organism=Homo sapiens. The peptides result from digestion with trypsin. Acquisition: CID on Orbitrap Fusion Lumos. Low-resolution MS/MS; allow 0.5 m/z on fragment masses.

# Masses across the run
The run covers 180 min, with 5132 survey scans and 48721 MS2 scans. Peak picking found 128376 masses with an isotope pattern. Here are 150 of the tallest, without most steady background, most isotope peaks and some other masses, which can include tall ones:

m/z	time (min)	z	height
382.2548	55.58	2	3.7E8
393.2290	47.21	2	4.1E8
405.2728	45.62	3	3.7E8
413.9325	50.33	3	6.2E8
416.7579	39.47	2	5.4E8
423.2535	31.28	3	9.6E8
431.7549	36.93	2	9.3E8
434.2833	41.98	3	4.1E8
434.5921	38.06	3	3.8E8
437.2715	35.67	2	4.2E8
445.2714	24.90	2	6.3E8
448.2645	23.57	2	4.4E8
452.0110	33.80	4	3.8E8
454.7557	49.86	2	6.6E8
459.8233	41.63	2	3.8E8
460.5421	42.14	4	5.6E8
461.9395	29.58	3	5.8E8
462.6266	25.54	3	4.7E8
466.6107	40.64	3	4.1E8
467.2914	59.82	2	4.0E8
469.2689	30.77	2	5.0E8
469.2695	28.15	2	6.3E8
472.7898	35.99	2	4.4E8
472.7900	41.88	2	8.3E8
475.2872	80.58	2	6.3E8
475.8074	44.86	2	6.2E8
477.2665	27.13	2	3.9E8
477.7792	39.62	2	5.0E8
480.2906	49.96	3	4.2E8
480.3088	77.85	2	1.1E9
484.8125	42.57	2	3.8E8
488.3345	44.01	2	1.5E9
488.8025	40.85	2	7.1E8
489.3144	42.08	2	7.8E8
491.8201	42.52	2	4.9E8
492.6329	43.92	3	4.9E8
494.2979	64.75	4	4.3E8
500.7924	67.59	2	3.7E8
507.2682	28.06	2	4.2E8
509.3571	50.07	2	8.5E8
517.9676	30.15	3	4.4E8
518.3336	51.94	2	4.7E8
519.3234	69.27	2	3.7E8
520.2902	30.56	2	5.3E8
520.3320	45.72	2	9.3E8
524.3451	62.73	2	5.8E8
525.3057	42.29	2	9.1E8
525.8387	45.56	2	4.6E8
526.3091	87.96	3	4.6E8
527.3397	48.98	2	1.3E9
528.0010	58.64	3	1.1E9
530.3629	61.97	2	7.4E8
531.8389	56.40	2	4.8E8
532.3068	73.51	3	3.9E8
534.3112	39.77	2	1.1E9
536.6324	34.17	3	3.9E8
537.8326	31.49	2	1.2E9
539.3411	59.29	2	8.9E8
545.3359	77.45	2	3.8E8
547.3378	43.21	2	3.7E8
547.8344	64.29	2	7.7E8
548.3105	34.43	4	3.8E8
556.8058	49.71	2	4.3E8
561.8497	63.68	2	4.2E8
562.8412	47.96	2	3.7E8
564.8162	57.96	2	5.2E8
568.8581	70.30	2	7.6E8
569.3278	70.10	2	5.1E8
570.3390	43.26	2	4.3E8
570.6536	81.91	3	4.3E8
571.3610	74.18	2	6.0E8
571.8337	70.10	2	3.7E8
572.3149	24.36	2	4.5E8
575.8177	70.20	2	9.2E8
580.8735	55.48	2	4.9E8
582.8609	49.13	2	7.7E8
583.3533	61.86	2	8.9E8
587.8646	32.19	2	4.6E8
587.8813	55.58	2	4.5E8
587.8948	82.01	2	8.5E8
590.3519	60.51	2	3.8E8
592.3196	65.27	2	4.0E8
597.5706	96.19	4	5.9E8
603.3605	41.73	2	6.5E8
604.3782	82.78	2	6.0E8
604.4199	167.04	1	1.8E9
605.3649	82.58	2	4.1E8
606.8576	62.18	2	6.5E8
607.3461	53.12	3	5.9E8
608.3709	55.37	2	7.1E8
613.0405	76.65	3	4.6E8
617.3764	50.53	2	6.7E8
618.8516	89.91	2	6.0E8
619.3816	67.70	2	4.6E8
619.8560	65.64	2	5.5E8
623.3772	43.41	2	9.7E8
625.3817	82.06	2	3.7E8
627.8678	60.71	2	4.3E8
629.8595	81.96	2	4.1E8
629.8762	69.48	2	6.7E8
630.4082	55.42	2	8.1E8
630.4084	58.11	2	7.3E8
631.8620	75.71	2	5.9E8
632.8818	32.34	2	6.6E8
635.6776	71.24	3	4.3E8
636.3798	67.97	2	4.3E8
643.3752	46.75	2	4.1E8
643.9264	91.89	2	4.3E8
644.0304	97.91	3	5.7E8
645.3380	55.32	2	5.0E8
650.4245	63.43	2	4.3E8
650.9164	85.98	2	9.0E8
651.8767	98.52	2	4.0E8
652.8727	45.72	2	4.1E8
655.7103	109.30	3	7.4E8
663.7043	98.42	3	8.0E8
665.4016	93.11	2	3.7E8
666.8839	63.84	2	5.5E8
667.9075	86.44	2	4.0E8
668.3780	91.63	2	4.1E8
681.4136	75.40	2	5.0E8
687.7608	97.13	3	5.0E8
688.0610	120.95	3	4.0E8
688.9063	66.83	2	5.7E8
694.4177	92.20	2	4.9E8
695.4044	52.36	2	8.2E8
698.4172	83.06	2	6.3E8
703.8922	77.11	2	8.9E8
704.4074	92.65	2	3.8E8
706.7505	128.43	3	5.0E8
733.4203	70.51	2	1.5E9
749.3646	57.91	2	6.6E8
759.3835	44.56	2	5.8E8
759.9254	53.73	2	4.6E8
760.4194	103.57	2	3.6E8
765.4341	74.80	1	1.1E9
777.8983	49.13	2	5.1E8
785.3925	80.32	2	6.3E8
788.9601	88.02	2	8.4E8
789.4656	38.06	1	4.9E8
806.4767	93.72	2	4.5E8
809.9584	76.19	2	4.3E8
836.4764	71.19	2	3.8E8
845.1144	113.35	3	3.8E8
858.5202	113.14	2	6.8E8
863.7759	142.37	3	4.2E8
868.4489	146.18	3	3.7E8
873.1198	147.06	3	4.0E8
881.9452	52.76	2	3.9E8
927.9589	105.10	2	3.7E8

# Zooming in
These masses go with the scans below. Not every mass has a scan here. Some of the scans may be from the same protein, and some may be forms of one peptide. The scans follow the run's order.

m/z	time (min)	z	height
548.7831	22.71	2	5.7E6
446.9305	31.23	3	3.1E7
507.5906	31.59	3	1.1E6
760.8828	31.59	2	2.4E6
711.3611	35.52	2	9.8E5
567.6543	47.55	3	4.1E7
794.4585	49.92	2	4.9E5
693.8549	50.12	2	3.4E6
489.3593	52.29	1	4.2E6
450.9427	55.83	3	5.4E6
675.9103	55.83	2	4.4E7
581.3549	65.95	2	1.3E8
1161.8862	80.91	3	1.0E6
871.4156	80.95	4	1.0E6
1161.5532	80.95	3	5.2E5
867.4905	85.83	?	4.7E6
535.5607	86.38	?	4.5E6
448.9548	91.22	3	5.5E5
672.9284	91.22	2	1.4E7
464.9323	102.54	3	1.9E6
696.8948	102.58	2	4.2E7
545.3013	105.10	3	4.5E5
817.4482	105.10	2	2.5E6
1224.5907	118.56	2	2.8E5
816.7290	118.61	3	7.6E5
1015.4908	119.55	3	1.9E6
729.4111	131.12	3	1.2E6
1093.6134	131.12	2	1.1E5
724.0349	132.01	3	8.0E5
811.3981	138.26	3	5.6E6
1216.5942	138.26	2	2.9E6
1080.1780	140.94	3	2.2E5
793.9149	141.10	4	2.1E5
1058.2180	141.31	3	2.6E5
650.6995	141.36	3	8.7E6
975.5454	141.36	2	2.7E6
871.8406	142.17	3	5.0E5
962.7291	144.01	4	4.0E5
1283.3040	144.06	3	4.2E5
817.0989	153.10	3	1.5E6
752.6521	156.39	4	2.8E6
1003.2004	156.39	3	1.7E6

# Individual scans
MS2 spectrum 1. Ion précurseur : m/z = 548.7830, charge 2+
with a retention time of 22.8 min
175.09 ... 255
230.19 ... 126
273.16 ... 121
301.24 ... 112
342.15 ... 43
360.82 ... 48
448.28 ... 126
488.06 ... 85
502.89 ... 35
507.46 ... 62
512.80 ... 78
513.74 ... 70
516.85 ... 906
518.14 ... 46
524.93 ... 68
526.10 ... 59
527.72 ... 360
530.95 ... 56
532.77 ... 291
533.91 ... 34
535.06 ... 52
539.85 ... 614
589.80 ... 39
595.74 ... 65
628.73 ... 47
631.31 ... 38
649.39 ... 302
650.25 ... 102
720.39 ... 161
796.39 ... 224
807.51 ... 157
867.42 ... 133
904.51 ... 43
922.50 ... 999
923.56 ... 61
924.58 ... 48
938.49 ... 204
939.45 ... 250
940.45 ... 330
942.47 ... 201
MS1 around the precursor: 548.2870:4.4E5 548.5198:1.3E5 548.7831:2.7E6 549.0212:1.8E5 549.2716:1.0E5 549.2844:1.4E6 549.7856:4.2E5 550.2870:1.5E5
Fragment assignments:
922.50,b7
539.85,precursor-18^2+
649.39,y6 or b4
175.09,y1
796.39,y7
720.39,b5
807.51,b6
448.28,y4 or b2
273.16,y2-17 or a1
301.24,b1
507.46,a3
923.56,b7 isotope
904.51,b7-18
Top candidate: (+229.16)-AFSNASDR - 0.99
Protein: Transcriptional activator GLI3 (GLI3, P10071) (or a close relative)

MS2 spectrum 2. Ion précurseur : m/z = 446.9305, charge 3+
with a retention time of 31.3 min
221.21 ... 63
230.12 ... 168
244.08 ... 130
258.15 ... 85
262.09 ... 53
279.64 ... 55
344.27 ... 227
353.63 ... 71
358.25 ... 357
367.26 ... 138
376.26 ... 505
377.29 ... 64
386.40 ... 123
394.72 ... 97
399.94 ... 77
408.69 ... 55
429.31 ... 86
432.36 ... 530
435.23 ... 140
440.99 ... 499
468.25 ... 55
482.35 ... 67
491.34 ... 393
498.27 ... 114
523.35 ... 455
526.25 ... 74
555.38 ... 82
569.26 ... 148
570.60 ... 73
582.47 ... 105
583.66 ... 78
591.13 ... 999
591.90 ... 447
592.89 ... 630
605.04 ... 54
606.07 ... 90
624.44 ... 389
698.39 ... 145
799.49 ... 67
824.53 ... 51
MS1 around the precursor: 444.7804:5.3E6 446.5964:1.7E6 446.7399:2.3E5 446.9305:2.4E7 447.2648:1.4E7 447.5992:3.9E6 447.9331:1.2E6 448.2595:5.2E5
Fragment assignments:
376.26,y1
440.99,precursor-18^3+
523.35,y2
624.44,y3
569.26,b3-17
698.39,b4-17
386.40,b1
498.27,b2-17
258.15,b2^2+
399.94,b5-18^2+
482.35,b6^2+
799.49,b5-17
408.69,b5^2+
468.25,y6-18^2+
824.53,y5
Top candidate: (+229.16)-REAETFK(+229.16) - 0.99
Protein: DnaJ homolog subfamily C member 7 (DNAJC7, Q99615)

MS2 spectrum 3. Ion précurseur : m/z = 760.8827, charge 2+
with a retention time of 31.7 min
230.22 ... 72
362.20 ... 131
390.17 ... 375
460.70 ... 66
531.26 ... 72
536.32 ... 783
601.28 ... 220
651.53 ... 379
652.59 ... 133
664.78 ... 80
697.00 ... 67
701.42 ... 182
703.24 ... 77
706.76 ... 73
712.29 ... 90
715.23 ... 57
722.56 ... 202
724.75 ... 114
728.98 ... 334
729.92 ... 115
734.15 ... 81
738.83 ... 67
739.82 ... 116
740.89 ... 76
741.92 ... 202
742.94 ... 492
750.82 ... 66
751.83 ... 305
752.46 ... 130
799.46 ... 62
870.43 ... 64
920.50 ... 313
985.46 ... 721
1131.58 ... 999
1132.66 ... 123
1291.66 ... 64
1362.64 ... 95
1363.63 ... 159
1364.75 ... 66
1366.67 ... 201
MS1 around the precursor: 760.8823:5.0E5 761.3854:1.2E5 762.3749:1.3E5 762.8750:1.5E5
Fragment assignments:
1131.58,y8
536.32,y2
985.46,b7
651.53,y3
390.17,b1
920.50,y6
751.83,precursor-18^2+
601.28,b3
722.56,y4
652.59,y3 isotope
362.20,a1
1132.66,y8 isotope
460.70,y6^2+
870.43,b6
799.46,b5
Top candidate: (+229.16)-C(+57.02)PNPTADC(+57.02)K(+229.16) - 0.99
Protein: CD59 glycoprotein (CD59, P13987)

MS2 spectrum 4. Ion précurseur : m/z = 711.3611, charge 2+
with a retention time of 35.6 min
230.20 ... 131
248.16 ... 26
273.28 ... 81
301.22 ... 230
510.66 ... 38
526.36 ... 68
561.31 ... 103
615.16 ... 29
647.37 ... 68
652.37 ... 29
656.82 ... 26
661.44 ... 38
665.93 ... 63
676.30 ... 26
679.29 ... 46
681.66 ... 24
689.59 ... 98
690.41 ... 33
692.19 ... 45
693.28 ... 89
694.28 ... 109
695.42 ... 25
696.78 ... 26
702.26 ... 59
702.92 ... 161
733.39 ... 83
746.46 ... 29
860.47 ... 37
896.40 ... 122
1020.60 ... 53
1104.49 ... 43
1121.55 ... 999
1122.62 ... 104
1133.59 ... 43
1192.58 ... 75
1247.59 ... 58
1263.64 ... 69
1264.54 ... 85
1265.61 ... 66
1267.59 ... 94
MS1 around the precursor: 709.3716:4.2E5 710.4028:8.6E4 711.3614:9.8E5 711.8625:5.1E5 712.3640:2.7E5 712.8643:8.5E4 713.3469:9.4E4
Fragment assignments:
1121.55,y9
301.22,b1
896.40,y7
1122.62,y9 isotope
561.31,y9^2+
689.59,b4
733.39,y6
273.28,a1
526.36,b3
1247.59,b9
1020.60,b7
1104.49,y9-17
1133.59,b8
661.44,a4
860.47,b6
690.41,b4 isotope
746.46,b5
676.30,y5
Top candidate: (+229.16)-APQYGNC(+57.02)LNR - 0.99
Protein: Transcriptional activator GLI3 (GLI3, P10071)

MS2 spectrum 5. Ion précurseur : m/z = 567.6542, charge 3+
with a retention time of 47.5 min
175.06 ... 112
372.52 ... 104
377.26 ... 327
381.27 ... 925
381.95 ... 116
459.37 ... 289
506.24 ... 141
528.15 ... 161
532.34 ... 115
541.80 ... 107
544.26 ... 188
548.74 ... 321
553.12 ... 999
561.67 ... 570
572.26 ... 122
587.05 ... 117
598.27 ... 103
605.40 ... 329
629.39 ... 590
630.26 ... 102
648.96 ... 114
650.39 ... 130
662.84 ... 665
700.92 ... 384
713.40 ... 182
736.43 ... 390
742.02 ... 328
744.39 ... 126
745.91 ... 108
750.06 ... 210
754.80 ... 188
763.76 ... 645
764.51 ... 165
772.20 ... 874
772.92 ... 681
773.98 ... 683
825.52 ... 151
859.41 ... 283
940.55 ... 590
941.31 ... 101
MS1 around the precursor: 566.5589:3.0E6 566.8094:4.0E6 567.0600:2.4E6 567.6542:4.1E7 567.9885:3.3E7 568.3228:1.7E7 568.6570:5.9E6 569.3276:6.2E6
Fragment assignments:
381.27,y6^2+
662.84,b11^2+
763.76,b13^2+
629.39,b5
940.55,b8
561.67,precursor-18^3+
700.92,y13^2+
605.40,y5
377.26,y3
548.74,b9^2+
459.37,b3
859.41,y7-17
713.40,b12^2+
825.52,b7
506.24,y4
650.39,y12^2+
744.39,y6-17
572.26,b4
175.06,y1
598.27,b10^2+
630.26,b5 isotope
Top candidate: (+229.16)-ATGLGPVDRVETTR - 0.99
Protein: Phosphoribosylformylglycinamidine synthase (PFAS, O15067)

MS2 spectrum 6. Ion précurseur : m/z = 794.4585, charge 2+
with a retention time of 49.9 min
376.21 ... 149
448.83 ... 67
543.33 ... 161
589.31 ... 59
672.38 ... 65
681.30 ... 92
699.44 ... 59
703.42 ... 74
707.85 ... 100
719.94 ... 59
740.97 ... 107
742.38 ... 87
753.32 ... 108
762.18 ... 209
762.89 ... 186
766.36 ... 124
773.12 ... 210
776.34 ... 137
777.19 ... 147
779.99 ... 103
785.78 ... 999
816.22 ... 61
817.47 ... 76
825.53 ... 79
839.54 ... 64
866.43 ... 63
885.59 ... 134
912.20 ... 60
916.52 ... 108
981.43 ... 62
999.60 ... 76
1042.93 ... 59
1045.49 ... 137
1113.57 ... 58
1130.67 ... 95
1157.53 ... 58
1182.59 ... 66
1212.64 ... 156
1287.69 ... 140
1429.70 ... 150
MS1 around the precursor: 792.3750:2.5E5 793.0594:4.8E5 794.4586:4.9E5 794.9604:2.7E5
Fragment assignments:
785.78,precursor-18^2+
543.33,b3
1212.64,b9
376.21,y1
1287.69,y9
1045.49,y7
885.59,b6
916.52,y6
817.47,y5
999.60,b7
703.42,y4
672.38,b4
981.43,b7-18
589.31,y3
1157.53,y8-17
1113.57,b8
Top candidate: (+229.16)-AIEEVNNNVK(+229.16) - 0.99
Protein: ADP-ribosylation factor-binding protein GGA1 (GGA1, Q9UJY5)

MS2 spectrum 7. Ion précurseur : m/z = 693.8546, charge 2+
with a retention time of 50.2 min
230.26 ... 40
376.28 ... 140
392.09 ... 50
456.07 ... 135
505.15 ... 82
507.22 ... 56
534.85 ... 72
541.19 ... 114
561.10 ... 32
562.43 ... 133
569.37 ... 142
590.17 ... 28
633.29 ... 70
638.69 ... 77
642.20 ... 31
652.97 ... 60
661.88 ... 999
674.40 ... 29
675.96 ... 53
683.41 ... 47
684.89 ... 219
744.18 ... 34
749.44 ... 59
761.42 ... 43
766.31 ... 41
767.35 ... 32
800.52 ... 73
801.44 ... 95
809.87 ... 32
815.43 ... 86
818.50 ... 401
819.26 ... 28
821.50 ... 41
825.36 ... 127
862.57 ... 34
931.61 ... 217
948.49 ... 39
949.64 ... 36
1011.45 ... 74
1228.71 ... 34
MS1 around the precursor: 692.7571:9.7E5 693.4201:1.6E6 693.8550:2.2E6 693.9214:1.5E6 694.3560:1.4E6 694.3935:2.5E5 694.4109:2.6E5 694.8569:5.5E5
Fragment assignments:
818.50,y5
684.89,precursor-18^2+
931.61,y6
569.37,b4
376.28,y1
456.07,b3
562.43,y2
825.36,b7
541.19,a4
801.44,y5-17
1011.45,b8
800.52,y5-18
534.85,y7^2+
633.29,y3
Top candidate: (+42.01)-M(+15.99)EHIQGAWK(+229.16) - 0.98
Protein: RAF proto-oncogene serine/threonine-protein kinase (RAF1, P04049)

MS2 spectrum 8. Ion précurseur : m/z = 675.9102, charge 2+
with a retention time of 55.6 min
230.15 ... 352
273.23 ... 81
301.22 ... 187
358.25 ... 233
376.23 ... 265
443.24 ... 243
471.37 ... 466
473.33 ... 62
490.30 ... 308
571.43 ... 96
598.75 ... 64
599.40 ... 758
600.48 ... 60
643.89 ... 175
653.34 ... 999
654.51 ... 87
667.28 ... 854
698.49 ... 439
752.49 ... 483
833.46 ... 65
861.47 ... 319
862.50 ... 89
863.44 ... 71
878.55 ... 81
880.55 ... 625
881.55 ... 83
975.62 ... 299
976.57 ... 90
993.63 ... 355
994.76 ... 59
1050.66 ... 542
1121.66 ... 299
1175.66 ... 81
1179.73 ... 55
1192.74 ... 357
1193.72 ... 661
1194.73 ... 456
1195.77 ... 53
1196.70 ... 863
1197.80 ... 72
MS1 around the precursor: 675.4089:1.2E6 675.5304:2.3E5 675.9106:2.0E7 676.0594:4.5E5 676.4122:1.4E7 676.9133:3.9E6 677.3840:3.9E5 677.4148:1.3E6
Fragment assignments:
653.34,y3
667.28,precursor-18^2+
599.40,b4
880.55,y5
1050.66,y7
752.49,y4
471.37,b3
698.49,b5
993.63,y6
861.47,b6
490.30,y2
975.62,b7
376.23,y1
443.24,a3
358.25,b2
301.22,b1
571.43,a4
862.50,b6 isotope
654.51,y3 isotope
881.55,y5 isotope
273.23,a1
833.46,a6
473.33,y2-17
600.48,b4 isotope
994.76,y6 isotope
Top candidate: (+229.16)-AGLQVYNK(+229.16) - 0.99
Protein: CD59 glycoprotein (CD59, P13987)

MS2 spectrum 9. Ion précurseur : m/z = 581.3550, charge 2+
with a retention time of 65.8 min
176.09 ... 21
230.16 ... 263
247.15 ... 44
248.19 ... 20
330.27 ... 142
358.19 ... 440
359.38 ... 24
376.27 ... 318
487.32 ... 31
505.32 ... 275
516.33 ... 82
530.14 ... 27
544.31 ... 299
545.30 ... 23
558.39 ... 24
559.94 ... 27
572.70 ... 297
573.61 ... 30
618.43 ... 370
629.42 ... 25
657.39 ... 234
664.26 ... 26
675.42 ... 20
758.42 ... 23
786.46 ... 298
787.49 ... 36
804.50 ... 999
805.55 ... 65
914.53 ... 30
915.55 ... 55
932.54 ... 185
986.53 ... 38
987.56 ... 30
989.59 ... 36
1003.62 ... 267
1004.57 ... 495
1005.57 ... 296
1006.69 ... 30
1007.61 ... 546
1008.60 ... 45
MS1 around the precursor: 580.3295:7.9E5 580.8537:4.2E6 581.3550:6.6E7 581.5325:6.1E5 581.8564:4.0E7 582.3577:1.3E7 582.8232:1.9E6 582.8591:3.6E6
Fragment assignments: none
Top candidate: unknown

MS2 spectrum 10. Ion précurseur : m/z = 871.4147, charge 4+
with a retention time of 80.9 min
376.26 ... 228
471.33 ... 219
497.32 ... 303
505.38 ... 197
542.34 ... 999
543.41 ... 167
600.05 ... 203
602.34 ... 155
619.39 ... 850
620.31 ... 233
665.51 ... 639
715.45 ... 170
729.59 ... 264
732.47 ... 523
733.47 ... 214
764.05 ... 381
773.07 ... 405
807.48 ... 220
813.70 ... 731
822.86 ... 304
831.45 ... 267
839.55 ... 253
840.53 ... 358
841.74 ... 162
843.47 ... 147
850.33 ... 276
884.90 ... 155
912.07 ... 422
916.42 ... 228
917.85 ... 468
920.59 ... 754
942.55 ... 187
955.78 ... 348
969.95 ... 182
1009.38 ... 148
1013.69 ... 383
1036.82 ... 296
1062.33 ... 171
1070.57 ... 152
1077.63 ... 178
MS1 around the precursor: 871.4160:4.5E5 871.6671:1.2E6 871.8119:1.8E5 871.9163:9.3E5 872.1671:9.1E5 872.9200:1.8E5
Fragment assignments:
542.34,b3
619.39,y3
920.59,y14^2+
813.70,b13-18^2+
732.47,y4
1013.69,y16^2+
840.53,y13^2+
822.86,b13^2+
831.45,y5
620.31,y3 isotope
376.26,y1
471.33,b2
733.47,y4 isotope
505.38,y2
942.55,b7
969.95,y15^2+
1077.63,y17^2+
715.45,y4-17
543.41,b3 isotope
602.34,y3-17 or y9^2+
1070.57,b8
843.47,b6
Top candidate: (+229.16)-QLAPGM(+15.99)VQQMQSVC(+57.02)SDC(+57.02)NGEGEVINEK(+229.16) - 0.95
Protein: DnaJ homolog subfamily A member 2 (DNAJA2, O60884)

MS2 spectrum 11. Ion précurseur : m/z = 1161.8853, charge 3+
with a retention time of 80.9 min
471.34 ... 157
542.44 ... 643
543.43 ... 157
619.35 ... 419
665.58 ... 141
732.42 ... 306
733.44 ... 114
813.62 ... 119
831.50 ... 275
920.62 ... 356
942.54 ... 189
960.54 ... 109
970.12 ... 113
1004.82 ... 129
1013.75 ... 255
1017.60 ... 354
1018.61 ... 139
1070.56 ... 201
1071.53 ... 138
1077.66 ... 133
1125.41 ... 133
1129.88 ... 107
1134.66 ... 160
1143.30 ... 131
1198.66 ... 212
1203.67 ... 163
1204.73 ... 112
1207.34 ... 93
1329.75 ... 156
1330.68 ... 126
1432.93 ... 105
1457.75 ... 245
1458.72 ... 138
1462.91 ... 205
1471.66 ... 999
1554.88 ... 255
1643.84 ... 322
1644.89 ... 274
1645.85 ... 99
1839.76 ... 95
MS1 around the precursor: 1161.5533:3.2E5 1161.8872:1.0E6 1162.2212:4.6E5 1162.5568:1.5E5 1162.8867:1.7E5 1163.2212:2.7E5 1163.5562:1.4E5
Fragment assignments:
542.44,b3
619.35,y3
920.62,y14^2+
1017.60,y7
1643.84,b13
732.42,y4
831.50,y5
1644.89,b13 isotope
1013.75,y16^2+
1457.75,b11
1198.66,b9
1070.56,b8
942.54,b7
1203.67,y9
543.43,b3 isotope
471.34,b2
1329.75,b10
665.58,b10^2+
1018.61,y7 isotope
1071.53,b8 isotope
1458.72,b11 isotope
1077.66,y17^2+
1143.30,y18^2+
1330.68,b10 isotope
813.62,b13-18^2+
733.44,y4 isotope
970.12,y15^2+
1204.73,y9 isotope
960.54,y6
1432.93,b24^2+
1839.76,y14
1207.34,y19^2+
Top candidate: (+229.16)-QLAPGM(+15.99)VQQMQSVC(+57.02)SDC(+57.02)NGEGEVINEK(+229.16) via the M+1 peak - 0.55; alternatively (+229.16)-QLAP(+15.99)GMVQQMQSVC(+57.02)SDC(+57.02)NGEGEVINEK(+229.16) via the M+1 peak - 0.35; alternatively (+229.16)-QLAPGM(+15.99)VQQMQSVC(+57.02)SDC(+57.02)N(+0.98)GEGEVINEK(+229.16) - 0.05
Protein: DnaJ homolog subfamily A member 2 (DNAJA2, O60884)

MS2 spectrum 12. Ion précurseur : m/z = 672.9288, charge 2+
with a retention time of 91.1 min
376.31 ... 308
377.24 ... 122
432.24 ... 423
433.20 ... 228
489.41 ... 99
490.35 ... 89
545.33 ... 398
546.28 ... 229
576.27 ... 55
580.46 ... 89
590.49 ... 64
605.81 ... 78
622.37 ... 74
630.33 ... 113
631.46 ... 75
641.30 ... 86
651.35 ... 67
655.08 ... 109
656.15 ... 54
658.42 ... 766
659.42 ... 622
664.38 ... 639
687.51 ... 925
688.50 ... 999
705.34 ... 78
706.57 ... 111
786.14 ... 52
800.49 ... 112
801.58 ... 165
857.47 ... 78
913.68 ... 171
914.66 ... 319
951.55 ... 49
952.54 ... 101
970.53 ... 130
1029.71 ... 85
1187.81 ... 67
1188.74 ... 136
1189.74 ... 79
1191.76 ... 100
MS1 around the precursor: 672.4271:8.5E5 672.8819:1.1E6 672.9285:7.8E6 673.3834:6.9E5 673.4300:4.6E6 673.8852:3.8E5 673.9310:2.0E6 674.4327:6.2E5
Fragment assignments:
687.51,y4
658.42,b4
664.38,precursor-18^2+
432.24,b2
545.33,b3
376.31,y1
913.68,y6
800.49,y5
489.41,y2
590.49,y3
951.55,b7-18
Top candidate: (+229.16)-SDLIPTIK(+229.16) - 0.99
Protein: DNA replication complex GINS protein PSF1 (GINS1, Q14691)

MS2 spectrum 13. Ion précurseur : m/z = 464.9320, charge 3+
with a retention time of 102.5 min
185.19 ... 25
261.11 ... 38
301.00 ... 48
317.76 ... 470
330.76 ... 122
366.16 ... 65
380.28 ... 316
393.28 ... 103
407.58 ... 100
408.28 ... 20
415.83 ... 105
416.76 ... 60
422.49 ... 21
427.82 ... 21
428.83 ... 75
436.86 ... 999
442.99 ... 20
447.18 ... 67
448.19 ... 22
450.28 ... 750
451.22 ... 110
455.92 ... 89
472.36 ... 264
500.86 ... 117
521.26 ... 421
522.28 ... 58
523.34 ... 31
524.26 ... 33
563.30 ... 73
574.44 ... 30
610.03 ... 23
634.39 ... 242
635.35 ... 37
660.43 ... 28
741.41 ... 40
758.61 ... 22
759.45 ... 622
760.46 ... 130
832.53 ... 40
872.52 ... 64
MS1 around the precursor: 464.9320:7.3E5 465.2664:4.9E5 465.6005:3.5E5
Fragment assignments:
436.86,b6^2+
450.28,y4
759.45,b5
317.76,y6^2+
521.26,y5
380.28,b5^2+
472.36,b7^2+
634.39,y6
760.46,b5 isotope
330.76,b4^2+
500.86,b8^2+
451.22,y4 isotope
415.83,y8^2+
393.28,y3
563.30,b3
872.52,b6
522.28,y5 isotope
741.41,b5-18
261.11,y5^2+
635.35,y6 isotope
574.44,b9^2+
660.43,b4
610.03,b10^2+
427.82,b6-18^2+
Top candidate: (+229.16)-FGEPVLAGFAR - 0.99
Protein: Phosphoribosylformylglycinamidine synthase (PFAS, O15067)

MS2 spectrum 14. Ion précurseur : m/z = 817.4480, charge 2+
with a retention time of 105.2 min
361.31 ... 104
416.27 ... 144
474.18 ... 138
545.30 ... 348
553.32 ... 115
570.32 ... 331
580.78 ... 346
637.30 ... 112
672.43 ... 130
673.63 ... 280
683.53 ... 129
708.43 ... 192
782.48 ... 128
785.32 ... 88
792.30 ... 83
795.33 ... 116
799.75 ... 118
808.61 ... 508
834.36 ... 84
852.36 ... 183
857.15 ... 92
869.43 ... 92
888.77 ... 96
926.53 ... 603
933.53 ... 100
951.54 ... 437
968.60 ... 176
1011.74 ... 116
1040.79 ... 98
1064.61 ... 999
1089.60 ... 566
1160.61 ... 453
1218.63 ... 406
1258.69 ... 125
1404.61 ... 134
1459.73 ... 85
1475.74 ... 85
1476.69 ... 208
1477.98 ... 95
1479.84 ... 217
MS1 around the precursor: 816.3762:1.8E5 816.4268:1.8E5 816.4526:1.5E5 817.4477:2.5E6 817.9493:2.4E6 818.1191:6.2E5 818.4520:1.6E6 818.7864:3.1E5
Fragment assignments:
1064.61,b7
926.53,y9
1089.60,y10
808.61,precursor-18^2+
951.54,b6
1218.63,y11
545.30,b2
570.32,y5
708.43,b3
852.36,b5
416.27,b1
683.53,y6
782.48,y7
1258.69,b9-17
553.32,y5-17
933.53,b6-18
869.43,y8
1459.73,b11
834.36,b5-18
Top candidate: (+229.16)-WEYGSVLPNALR - 0.99
Protein: DNA replication complex GINS protein PSF1 (GINS1, Q14691)

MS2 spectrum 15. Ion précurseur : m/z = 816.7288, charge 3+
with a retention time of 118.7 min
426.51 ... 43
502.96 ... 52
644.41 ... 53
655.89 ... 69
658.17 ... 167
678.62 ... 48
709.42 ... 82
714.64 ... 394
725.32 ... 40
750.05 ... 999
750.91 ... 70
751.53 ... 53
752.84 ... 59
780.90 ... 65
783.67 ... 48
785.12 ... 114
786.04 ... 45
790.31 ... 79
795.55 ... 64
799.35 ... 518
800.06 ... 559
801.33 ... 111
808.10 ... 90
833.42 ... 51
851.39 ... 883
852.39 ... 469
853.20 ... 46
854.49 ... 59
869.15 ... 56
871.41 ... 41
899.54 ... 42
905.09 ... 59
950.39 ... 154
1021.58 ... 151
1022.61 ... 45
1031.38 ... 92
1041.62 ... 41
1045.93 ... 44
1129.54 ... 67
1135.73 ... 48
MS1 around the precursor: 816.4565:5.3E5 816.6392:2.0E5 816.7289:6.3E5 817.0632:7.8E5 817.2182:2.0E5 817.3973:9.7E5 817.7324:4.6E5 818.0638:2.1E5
Fragment assignments:
750.05,b10^2+
851.39,y7
799.35,b11^2+
852.39,y7 isotope
714.64,b9^2+
658.17,b8^2+
950.39,y8
1021.58,y9
1031.38,b6
709.42,y12^2+
833.42,y7-18
1022.61,y9 isotope
1045.93,y17^2+
Top candidate: (+229.16)-QYFSEM(+15.99)PWLAVPYTDEAR - 0.90
Protein: Nucleoredoxin (NXN, Q6DKJ4)

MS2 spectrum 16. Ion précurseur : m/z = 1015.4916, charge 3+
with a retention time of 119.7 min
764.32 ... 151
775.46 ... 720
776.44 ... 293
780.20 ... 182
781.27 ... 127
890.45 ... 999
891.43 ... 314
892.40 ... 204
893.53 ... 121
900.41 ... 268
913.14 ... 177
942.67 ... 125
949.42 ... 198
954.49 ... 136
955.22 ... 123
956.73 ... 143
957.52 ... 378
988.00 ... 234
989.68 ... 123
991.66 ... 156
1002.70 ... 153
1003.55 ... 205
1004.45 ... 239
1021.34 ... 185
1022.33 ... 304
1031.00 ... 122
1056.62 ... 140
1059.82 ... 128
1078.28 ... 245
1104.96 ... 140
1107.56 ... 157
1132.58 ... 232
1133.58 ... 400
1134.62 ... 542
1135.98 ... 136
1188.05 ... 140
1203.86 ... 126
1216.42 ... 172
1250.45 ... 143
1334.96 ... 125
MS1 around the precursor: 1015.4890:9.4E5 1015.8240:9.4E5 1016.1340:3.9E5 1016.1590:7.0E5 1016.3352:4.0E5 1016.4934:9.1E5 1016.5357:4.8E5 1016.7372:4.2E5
Fragment assignments:
890.45,y6
775.46,y5
1133.58,b8
891.43,y6 isotope
776.44,y5 isotope
900.41,b14^2+
1078.28,b17^2+
1132.58,y8
1003.55,y7
949.42,b6
780.20,y12^2+
764.32,b4
956.73,y15^2+ or b15^2+
1135.98,b18^2+
1334.96,y22^2+ or b22^2+
Top candidate: (+229.16)-M(+15.99)SNWQGAIDSC(+47.98)LEALELDPSNTK(+229.16) - 0.30
Protein: Peptidyl-prolyl cis-trans isomerase D (PPID, Q08752), if the peptide is right

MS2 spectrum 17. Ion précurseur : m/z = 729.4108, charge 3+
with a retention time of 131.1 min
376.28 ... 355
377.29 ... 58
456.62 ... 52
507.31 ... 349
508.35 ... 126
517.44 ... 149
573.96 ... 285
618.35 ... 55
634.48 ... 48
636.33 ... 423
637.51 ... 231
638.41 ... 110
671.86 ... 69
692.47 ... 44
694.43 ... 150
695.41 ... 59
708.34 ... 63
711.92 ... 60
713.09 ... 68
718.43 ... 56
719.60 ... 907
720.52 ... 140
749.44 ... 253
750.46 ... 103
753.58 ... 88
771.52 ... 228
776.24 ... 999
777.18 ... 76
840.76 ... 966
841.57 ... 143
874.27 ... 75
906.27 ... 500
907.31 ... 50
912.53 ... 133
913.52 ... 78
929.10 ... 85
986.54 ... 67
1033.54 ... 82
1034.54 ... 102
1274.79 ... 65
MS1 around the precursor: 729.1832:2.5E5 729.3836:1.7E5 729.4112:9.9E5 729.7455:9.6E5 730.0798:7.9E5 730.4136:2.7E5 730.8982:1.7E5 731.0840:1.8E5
Fragment assignments:
776.24,b11^2+
840.76,b12^2+
719.60,b10^2+
906.27,b13^2+
636.33,y3
376.28,y1
507.31,y2
573.96,b8^2+
749.44,y4
637.51,y3 isotope
694.43,b4
517.44,b7^2+
912.53,y5
508.35,y2 isotope
750.46,y4 isotope
1033.54,b7
913.52,y5 isotope
1274.79,b9
695.41,b4 isotope
377.29,y1 isotope
618.35,y3-18
Top candidate: (+229.16)-SIYTPLELQYIEMK(+229.16) - 0.99
Protein: DNA mismatch repair protein Msh3 (MSH3, P20585)

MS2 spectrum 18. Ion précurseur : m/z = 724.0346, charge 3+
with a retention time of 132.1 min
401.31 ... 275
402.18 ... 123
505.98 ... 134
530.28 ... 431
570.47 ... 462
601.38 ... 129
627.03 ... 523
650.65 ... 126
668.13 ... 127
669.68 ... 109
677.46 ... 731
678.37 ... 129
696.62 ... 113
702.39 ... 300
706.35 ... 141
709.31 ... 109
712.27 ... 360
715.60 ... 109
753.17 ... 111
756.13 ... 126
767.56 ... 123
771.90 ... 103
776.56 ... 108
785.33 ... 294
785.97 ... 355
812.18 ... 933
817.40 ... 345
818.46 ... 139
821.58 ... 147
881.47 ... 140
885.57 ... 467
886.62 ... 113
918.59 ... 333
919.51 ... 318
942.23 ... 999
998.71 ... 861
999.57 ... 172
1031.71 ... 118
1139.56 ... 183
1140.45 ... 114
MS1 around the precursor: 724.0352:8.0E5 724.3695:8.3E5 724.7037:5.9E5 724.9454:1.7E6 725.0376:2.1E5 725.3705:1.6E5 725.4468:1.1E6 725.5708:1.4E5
Fragment assignments:
942.23,b15^2+ or y16^2+
812.18,b13-18^2+
998.71,b16^2+
677.46,b10^2+
627.03,b9^2+
885.57,b14^2+
570.47,b8^2+
530.28,y4
817.40,y7
918.59,y8
702.39,y6
785.33,b12^2+
401.31,y3
1139.56,b8
881.47,b6
818.46,y7 isotope
601.38,y5
1031.71,y9
1140.45,b8 isotope
776.56,b12-18^2+
Top candidate: (+229.16)-GQSTFMEELTDTAEIIR - 0.99
Protein: DNA mismatch repair protein Msh3 (MSH3, P20585)

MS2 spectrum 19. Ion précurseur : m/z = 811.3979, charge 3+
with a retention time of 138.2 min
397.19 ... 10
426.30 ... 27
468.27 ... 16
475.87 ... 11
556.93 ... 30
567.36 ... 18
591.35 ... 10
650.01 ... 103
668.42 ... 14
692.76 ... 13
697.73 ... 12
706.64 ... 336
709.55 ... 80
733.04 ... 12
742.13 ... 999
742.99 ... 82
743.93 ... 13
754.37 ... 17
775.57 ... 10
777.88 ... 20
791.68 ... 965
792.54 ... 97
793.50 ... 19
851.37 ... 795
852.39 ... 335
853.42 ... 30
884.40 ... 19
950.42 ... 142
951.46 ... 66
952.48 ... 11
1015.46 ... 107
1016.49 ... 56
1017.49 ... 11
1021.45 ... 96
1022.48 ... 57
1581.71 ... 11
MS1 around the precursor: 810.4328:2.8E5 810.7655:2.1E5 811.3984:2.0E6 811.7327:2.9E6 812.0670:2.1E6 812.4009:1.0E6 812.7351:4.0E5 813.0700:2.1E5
Relative to scan 15, the neutral mass is about 15.99 Da lighter. Shared peaks include scan 15's y7, y8, y9 and y12^2+. Shifted by that mass, divided by the ion's charge: that scan's b6 to 1015.46, b8^2+ to 650.01, b9^2+ to 706.64, b10^2+ to 742.13, b11^2+ to 791.68.
Fragment assignments:
742.13,b10^2+
791.68,b11^2+
851.37,y7
706.64,b9^2+
852.39,y7 isotope
950.42,y8
1015.46,b6
650.01,b8^2+
1021.45,y9
709.55,y12^2+
951.46,y8 isotope
1022.48,y9 isotope
1016.49,b6 isotope
556.93,b7^2+
426.30,y7^2+
884.40,b5
Top candidate: (+229.16)-QYFSEMPWLAVPYTDEAR - 0.99
Protein: Nucleoredoxin (NXN, Q6DKJ4)

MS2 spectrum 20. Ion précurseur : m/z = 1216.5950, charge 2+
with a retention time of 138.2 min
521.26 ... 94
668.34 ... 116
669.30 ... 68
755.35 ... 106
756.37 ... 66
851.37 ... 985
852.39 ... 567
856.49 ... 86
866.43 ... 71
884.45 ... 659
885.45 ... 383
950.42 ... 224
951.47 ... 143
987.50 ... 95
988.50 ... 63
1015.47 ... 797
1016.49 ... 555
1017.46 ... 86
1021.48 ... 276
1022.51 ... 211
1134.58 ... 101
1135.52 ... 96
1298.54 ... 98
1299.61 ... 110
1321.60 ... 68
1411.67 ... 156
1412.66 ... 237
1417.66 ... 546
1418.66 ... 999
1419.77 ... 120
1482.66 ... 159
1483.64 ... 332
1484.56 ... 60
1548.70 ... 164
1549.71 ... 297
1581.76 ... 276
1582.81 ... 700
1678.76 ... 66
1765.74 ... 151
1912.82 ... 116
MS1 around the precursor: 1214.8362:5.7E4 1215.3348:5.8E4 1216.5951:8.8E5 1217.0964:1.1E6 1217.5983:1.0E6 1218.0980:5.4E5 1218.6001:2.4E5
The same neutral mass as scan 19, at another charge and at about the same time. Shared peaks include that scan's b5, b6, y7, y8 and y9.
Fragment assignments:
851.37,y7
1015.47,b6
884.45,b5
852.39,y7 isotope
1016.49,b6 isotope
1417.66,y12
885.45,b5 isotope
1581.76,b11
1021.48,y9
950.42,y8
1022.51,y9 isotope
1548.70,y13
1482.66,b10
1411.67,b9
951.47,y8 isotope
668.34,b3
755.35,b4
1134.58,y10
1298.54,b8
987.50,a6
521.26,b2
856.49,a5
866.43,b5-18
1678.76,b12
756.37,b4 isotope
Top candidate: (+229.16)-QYFSEMPWLAVPYTDEAR - 0.99
Protein: Nucleoredoxin (NXN, Q6DKJ4)

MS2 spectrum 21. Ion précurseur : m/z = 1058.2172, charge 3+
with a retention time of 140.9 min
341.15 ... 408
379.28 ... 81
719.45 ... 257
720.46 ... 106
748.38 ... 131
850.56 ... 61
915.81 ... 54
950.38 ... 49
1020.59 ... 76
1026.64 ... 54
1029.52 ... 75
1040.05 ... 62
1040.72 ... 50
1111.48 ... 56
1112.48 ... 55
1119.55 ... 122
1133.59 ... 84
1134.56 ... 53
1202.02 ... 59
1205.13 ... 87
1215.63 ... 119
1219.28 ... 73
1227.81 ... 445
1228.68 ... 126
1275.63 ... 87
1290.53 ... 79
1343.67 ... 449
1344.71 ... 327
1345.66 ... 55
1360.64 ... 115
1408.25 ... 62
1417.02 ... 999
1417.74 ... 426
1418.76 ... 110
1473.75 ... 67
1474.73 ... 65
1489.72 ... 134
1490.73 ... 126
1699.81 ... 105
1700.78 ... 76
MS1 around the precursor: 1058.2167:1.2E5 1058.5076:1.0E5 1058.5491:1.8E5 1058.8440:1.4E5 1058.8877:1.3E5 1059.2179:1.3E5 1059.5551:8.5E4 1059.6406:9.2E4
Fragment assignments:
1417.02,b23^2+
1343.67,b9
1227.81,b19^2+
341.15,y3
1344.71,b9 isotope
719.45,y7
1215.63,b8
1360.64,b22^2+
720.46,y7 isotope
1699.81,b12
1275.63,y12
1700.78,b12 isotope
1029.52,b7
1473.75,y14
1474.73,y14 isotope
850.56,b12^2+
Top candidate: (+229.16)-ILQTQESWQPMQPTPSMQLPPALPPQ - 0.90
Protein: Interferon regulatory factor 6 (IRF6, O14896)

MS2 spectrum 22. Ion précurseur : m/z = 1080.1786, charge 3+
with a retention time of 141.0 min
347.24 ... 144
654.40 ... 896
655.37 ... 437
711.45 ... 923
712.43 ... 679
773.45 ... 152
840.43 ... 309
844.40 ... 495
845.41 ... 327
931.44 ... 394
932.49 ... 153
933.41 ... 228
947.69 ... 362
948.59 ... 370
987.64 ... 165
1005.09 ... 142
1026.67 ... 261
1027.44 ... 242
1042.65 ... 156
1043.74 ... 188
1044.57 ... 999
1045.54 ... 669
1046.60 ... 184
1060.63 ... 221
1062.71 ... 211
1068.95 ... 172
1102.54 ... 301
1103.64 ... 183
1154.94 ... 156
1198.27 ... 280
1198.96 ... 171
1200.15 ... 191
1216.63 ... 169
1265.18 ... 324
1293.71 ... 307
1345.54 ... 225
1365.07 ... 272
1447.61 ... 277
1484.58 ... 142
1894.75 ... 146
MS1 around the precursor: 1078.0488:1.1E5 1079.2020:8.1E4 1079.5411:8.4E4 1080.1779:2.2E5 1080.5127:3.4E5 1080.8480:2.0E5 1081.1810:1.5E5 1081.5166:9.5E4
Fragment assignments:
1044.57,b7
711.45,y7
654.40,y6
1045.54,b7 isotope
844.40,b5
655.37,y6 isotope
931.44,b6
947.69,b14^2+
845.41,b5 isotope
840.43,y8
1102.54,y10
1198.27,y21^2+
1345.54,y12
1200.15,b18^2+
1103.64,y10 isotope
1068.95,b16^2+
1216.63,b9
987.64,y9
1154.94,y20^2+
932.49,b6 isotope
773.45,b4
347.24,y3
Top candidate: (+229.16)-ELDWASIN(+0.98)GFC(+57.02)EQLNEDFEGPPLATR - 0.80
Protein: ADP-ribosylation factor-binding protein GGA1 (GGA1, Q9UJY5), if the peptide is right

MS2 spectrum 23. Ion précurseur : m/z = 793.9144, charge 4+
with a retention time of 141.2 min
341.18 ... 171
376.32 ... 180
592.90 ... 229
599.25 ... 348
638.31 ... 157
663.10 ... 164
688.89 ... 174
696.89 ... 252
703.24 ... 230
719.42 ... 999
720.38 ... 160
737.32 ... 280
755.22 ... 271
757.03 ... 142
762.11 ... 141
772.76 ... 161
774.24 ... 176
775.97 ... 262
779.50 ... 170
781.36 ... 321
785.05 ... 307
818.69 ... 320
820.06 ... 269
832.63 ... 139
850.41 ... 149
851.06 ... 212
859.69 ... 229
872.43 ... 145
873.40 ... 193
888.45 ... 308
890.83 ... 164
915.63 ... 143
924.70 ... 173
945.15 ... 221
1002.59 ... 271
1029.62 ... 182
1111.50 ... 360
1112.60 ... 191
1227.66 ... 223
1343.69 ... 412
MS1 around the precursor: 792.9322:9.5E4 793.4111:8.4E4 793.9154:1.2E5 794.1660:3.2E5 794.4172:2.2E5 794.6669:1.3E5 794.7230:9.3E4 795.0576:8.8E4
The same neutral mass as scan 21, in a different charge state and at about the same time. Recurring here: scan 21's b7, b9, b19^2+, y3 and y7.
Fragment assignments:
719.42,y7
1343.69,b9
1227.66,b19^2+
1029.62,b7
341.18,y3
720.38,y7 isotope
832.63,y8
Top candidate: (+229.16)-ILQTQESWQPMQPTPSMQLPPALPPQ - 0.60
Protein: Interferon regulatory factor 6 (IRF6, O14896), if the peptide is right

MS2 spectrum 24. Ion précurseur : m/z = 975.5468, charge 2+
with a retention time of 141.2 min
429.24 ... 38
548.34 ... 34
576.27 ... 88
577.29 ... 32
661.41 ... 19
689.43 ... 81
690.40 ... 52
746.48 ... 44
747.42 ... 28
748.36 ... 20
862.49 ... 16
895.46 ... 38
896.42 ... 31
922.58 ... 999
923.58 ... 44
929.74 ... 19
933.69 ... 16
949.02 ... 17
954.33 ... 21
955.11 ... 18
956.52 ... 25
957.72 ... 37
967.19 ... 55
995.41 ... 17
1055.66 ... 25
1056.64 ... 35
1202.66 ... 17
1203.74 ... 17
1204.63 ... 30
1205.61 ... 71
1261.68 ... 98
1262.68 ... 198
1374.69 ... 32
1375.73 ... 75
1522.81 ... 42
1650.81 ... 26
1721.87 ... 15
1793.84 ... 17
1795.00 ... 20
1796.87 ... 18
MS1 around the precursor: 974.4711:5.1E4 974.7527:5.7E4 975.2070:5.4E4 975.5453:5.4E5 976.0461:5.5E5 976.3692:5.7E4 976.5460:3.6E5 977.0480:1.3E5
Fragment assignments:
1261.68,y12
576.27,b3
689.43,b4
746.48,b5
429.24,b2
895.46,y8
548.34,a3
1374.69,y13
577.29,b3 isotope
1204.63,y11
1055.66,b8
956.52,b7
748.36,y7
661.41,a4
1202.66,b9
Top candidate: (+229.16)-AQFIGPLVFGGMNLTR - 0.90
Protein: Phosducin-like protein 3 (PDCL3, Q9H2J4)

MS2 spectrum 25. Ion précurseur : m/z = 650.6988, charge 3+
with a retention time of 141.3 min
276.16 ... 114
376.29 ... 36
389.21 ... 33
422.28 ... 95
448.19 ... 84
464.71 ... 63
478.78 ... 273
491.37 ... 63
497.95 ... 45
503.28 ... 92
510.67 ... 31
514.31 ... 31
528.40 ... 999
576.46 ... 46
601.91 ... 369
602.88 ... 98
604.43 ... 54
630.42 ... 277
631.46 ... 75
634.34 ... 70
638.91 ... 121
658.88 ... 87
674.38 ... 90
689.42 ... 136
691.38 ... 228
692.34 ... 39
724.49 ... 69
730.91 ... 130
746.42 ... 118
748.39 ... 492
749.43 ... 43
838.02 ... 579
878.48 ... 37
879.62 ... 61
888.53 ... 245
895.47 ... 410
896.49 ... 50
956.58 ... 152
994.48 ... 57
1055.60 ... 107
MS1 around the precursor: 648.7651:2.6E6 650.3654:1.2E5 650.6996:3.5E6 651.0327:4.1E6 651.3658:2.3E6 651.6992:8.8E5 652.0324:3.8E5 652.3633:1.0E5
Same neutral mass as scan 24, in a different charge state and at about the same time. Recurring here: that scan's b3, b4, b5, b7, b8, y7 and y8.
Fragment assignments:
528.40,b8^2+
838.02,b14^2+
748.39,y7
895.47,y8
601.91,b9^2+
630.42,b10^2+
478.78,b7^2+
888.53,b15^2+
691.38,y6
956.58,b7
689.42,b4
746.42,b5
276.16,y2
1055.60,b8
422.28,b6^2+
503.28,y4
674.38,y6-17
658.88,b11^2+
448.19,y8^2+
634.34,y5
724.49,b12^2+
879.62,b15-18^2+
994.48,y9
896.49,y8 isotope
576.46,b3
497.95,y9^2+
749.43,y7 isotope
692.34,y6 isotope
878.48,y8-17
389.21,y3
Top candidate: (+229.16)-AQFIGPLVFGGMNLTR - 0.99
Protein: Phosducin-like protein 3 (PDCL3, Q9H2J4)

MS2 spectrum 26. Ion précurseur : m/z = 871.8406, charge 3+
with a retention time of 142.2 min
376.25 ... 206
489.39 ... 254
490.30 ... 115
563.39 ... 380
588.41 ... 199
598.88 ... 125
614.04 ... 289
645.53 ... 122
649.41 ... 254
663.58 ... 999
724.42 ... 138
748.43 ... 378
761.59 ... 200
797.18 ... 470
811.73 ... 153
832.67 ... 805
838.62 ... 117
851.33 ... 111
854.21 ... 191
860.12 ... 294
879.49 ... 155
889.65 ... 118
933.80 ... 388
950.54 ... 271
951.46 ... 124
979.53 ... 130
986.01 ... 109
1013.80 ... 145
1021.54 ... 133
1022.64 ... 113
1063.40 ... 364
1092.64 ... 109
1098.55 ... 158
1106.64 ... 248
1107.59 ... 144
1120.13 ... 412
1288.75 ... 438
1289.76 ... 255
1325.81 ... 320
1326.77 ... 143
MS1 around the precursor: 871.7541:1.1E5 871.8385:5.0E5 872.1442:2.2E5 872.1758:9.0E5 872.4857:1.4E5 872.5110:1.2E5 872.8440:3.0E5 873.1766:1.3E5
Fragment assignments:
663.58,b7^2+
832.67,b11^2+
797.18,b10^2+
1288.75,y10
933.80,b13^2+
563.39,b5^2+
748.43,y4
1063.40,b15^2+
1325.81,b7
614.04,b6^2+
950.54,y6
1289.76,y10 isotope
489.39,y2
376.25,y1
761.59,b9^2+
588.41,y3
879.49,y5
1013.80,b14^2+
1326.77,b7 isotope
1021.54,y7
951.46,y6 isotope
1092.64,y8
Top candidate: (+229.16)-LK(+229.16)YFDTVPVAAAMC(+57.02)VLK(+229.16) - 0.99
Protein: Splicing factor 3B subunit 3 (SF3B3, Q15393)

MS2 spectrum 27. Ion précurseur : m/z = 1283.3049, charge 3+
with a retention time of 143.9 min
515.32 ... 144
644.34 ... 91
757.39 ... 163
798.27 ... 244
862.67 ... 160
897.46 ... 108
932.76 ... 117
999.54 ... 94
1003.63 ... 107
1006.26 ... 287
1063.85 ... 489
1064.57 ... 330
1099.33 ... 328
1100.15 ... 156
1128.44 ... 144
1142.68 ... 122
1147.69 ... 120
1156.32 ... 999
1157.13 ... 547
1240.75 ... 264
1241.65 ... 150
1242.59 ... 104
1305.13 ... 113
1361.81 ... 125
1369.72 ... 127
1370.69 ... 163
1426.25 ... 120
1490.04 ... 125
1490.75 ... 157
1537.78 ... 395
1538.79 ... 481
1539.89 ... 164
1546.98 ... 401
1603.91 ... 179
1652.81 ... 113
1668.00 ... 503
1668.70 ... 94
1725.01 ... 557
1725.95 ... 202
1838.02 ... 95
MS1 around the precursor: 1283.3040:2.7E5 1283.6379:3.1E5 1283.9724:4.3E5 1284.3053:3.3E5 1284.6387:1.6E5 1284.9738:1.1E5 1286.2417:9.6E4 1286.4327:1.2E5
Fragment assignments:
1156.32,b17^2+
1063.85,b15^2+
1537.78,y14
1099.33,b16^2+
1006.26,b14^2+
798.27,b10^2+
757.39,y6
862.67,b11^2+
1241.65,y10
515.32,y4
1128.44,y9
1369.72,y12
1490.04,b24^2+
1003.63,b5
1242.59,y10 isotope
999.54,y8
644.34,y5
Top candidate: (+229.16)-K(+229.16)MAVDALEYDESAEDANPAGALEEILENPER - 0.99
Protein: Transcription elongation factor SPT6 (SUPT6H, Q7KZ85)

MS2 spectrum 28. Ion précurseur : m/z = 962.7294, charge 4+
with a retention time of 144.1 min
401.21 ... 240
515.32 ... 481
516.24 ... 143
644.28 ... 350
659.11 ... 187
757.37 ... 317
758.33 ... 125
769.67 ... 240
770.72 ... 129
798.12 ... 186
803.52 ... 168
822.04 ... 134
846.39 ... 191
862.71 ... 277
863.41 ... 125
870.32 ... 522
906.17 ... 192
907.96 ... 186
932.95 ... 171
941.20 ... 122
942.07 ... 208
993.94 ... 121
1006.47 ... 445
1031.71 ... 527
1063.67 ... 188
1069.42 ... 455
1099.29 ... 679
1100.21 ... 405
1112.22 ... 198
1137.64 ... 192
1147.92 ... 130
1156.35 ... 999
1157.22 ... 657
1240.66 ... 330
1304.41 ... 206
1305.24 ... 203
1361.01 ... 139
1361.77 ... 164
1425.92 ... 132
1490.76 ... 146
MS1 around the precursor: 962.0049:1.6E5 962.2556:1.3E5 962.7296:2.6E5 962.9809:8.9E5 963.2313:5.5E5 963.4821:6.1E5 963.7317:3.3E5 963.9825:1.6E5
Same neutral mass as scan 27, at another charge and at about the same time. The peaks in common include that scan's b11^2+, b14^2+, b15^2+, b16^2+, b17^2+, y4, y5 and y6.
Fragment assignments:
1156.35,b17^2+
1099.29,b16^2+
870.32,y7
515.32,y4
1006.47,b14^2+
644.28,y5
757.37,y6
862.71,b11^2+
401.21,y3
769.67,y14^2+
1304.41,b21^2+
906.17,b12^2+
1063.67,b15^2+
659.11,b8^2+
798.12,b10^2+
516.24,y4 isotope
1361.01,b22^2+
758.33,y6 isotope
Top candidate: (+229.16)-K(+229.16)MAVDALEYDESAEDANPAGALEEILENPER - 0.99
Protein: Transcription elongation factor SPT6 (SUPT6H, Q7KZ85)

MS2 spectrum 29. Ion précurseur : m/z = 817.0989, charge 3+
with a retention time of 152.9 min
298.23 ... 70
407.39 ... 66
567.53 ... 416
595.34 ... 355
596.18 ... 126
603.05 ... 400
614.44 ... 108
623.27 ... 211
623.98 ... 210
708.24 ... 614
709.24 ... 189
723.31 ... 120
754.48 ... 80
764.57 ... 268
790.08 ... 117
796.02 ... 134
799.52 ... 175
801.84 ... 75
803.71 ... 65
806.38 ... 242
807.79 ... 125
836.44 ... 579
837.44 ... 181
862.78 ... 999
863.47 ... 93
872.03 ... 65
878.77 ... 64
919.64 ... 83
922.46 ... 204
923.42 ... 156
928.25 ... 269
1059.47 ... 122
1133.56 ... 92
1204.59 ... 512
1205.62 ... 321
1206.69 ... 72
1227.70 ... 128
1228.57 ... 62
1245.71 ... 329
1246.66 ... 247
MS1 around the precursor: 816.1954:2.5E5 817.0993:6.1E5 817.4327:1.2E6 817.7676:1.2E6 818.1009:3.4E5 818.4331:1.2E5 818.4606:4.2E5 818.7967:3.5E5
Fragment assignments:
862.78,b14-18^2+
708.24,y6
836.44,b5
1204.59,b9
567.53,b8^2+
603.05,b9^2+
595.34,y5
1245.71,y11
1205.62,b9 isotope
928.25,b15^2+
764.57,b12^2+
1246.66,y11 isotope
623.27,y11^2+
922.46,y8
709.24,y6 isotope
837.44,b5 isotope
1227.70,y11-18
596.18,y5 isotope
807.79,y15^2+
1059.47,b17^2+
723.31,b4
614.44,y11-18^2+
1133.56,b8
298.23,y5^2+
1228.57,y11-18 isotope
Top candidate: (+229.16)-DYTNLPEAAPLLTILDM(+15.99)SAR - 0.90
Protein: Nucleoredoxin (NXN, Q6DKJ4)

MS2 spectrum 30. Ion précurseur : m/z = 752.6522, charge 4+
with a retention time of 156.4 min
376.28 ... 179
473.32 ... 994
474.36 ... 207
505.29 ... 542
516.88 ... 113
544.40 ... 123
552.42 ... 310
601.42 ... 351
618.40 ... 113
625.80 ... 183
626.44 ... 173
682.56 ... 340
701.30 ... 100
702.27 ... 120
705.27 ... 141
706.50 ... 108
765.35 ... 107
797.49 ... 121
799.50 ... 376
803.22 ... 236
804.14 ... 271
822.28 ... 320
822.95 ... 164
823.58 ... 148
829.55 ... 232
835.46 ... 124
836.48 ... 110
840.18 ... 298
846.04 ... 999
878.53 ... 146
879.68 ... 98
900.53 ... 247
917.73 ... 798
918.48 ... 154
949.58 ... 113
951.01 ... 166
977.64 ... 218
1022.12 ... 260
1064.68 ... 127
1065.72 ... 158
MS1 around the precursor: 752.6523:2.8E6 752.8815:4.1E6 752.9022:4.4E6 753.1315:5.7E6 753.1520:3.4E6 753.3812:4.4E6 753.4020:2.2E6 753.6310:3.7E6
Fragment assignments:
473.32,y2
917.73,b15^2+
601.42,y4
682.56,b11^2+
552.42,b9^2+
804.14,b13^2+
474.36,y2 isotope
376.28,y1
822.95,y13^2+
544.40,y3
Top candidate: (+229.16)-ELAAEM(+15.99)AAAFLNENLPESIFGAPK(+229.16) - 0.90
Protein: Splicing factor 3B subunit 3 (SF3B3, Q15393)

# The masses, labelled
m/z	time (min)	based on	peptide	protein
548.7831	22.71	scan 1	(+229.16)-AFSNASDR	GLI3 (or a close relative)
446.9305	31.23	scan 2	(+229.16)-REAETFK(+229.16)	DNAJC7
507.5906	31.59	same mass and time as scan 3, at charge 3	(+229.16)-C(+57.02)PNPTADC(+57.02)K(+229.16)	CD59
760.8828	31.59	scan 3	(+229.16)-C(+57.02)PNPTADC(+57.02)K(+229.16)	CD59
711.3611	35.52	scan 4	(+229.16)-APQYGNC(+57.02)LNR	GLI3
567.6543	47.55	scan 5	(+229.16)-ATGLGPVDRVETTR	PFAS
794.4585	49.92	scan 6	(+229.16)-AIEEVNNNVK(+229.16)	GGA1
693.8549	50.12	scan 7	(+42.01)-M(+15.99)EHIQGAWK(+229.16)	RAF1
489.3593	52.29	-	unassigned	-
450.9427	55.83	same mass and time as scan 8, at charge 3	(+229.16)-AGLQVYNK(+229.16)	CD59
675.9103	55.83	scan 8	(+229.16)-AGLQVYNK(+229.16)	CD59
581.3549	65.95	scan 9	unassigned	-
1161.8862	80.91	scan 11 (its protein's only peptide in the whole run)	(+229.16)-QLAPGM(+15.99)VQQMQSVC(+57.02)SDC(+57.02)NGEGEVINEK(+229.16) via the M+1 peak (modification uncertain)	DNAJA2 (rests on one peptide)
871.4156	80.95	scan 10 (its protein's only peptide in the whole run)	(+229.16)-QLAPGM(+15.99)VQQMQSVC(+57.02)SDC(+57.02)NGEGEVINEK(+229.16)	DNAJA2 (rests on one peptide)
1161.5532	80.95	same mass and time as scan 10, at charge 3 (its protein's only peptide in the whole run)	(+229.16)-QLAPGM(+15.99)VQQMQSVC(+57.02)SDC(+57.02)NGEGEVINEK(+229.16)	DNAJA2 (rests on one peptide)
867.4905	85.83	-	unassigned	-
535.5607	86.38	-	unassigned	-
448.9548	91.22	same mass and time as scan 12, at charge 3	(+229.16)-SDLIPTIK(+229.16)	GINS1
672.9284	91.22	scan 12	(+229.16)-SDLIPTIK(+229.16)	GINS1
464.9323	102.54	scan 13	(+229.16)-FGEPVLAGFAR	PFAS
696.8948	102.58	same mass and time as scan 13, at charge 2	(+229.16)-FGEPVLAGFAR	PFAS
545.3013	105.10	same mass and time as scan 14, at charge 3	(+229.16)-WEYGSVLPNALR	GINS1
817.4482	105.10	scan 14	(+229.16)-WEYGSVLPNALR	GINS1
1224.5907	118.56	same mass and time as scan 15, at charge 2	(+229.16)-QYFSEM(+15.99)PWLAVPYTDEAR	NXN
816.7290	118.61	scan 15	(+229.16)-QYFSEM(+15.99)PWLAVPYTDEAR	NXN
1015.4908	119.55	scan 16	(+229.16)-M(+15.99)SNWQGAIDSC(+47.98)LEALELDPSNTK(+229.16) (only a guess)	PPID, if the peptide is right
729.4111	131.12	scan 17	(+229.16)-SIYTPLELQYIEMK(+229.16)	MSH3
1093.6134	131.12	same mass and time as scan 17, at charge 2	(+229.16)-SIYTPLELQYIEMK(+229.16)	MSH3
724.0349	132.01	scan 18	(+229.16)-GQSTFMEELTDTAEIIR	MSH3
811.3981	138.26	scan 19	(+229.16)-QYFSEMPWLAVPYTDEAR	NXN
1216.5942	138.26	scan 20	(+229.16)-QYFSEMPWLAVPYTDEAR	NXN
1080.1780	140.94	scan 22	(+229.16)-ELDWASIN(+0.98)GFC(+57.02)EQLNEDFEGPPLATR (uncertain)	GGA1, if the peptide is right
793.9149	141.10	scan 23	(+229.16)-ILQTQESWQPMQPTPSMQLPPALPPQ (uncertain)	IRF6, if the peptide is right
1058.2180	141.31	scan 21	(+229.16)-ILQTQESWQPMQPTPSMQLPPALPPQ	IRF6
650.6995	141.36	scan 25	(+229.16)-AQFIGPLVFGGMNLTR	PDCL3
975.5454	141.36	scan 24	(+229.16)-AQFIGPLVFGGMNLTR	PDCL3
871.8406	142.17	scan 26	(+229.16)-LK(+229.16)YFDTVPVAAAMC(+57.02)VLK(+229.16)	SF3B3
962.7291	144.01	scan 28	(+229.16)-K(+229.16)MAVDALEYDESAEDANPAGALEEILENPER	SUPT6H
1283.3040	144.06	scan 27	(+229.16)-K(+229.16)MAVDALEYDESAEDANPAGALEEILENPER	SUPT6H
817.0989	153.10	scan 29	(+229.16)-DYTNLPEAAPLLTILDM(+15.99)SAR	NXN
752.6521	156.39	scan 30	(+229.16)-ELAAEM(+15.99)AAAFLNENLPESIFGAPK(+229.16)	SF3B3
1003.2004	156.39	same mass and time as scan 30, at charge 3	(+229.16)-ELAAEM(+15.99)AAAFLNENLPESIFGAPK(+229.16)	SF3B3

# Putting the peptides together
- Scans 1 and 4: 2 peptides of Transcriptional activator GLI3 (GLI3, P10071). These scans cover residues 586-593 and 1251-1260 of its 1580 residues. 1 of the peptides could also come from a close relative.
- Scans 3 and 8: 2 peptides of CD59 glycoprotein (CD59, P13987). These scans cover residues 31-39 and 56-63 of its 128 residues.
- Scans 5 and 13: 2 peptides of Phosphoribosylformylglycinamidine synthase (PFAS, O15067). These scans cover residues 110-123 and 396-406 of its 1338 residues.
- Scans 12 and 14: 2 peptides of DNA replication complex GINS protein PSF1 (GINS1, Q14691). These scans cover residues 56-63 and 92-103 of its 196 residues.
- Scans 15, 19, 20 and 29: 2 peptides of Nucleoredoxin (NXN, Q6DKJ4). These scans cover residues 245-262 and 384-403 of its 435 residues.
- Scans 17 and 18: 2 peptides of DNA mismatch repair protein Msh3 (MSH3, P20585). These scans cover residues 227-240 and 948-964 of its 1137 residues.
- Scans 26 and 30: 2 peptides of Splicing factor 3B subunit 3 (SF3B3, Q15393). These scans cover residues 327-343 and 833-856 of its 1217 residues.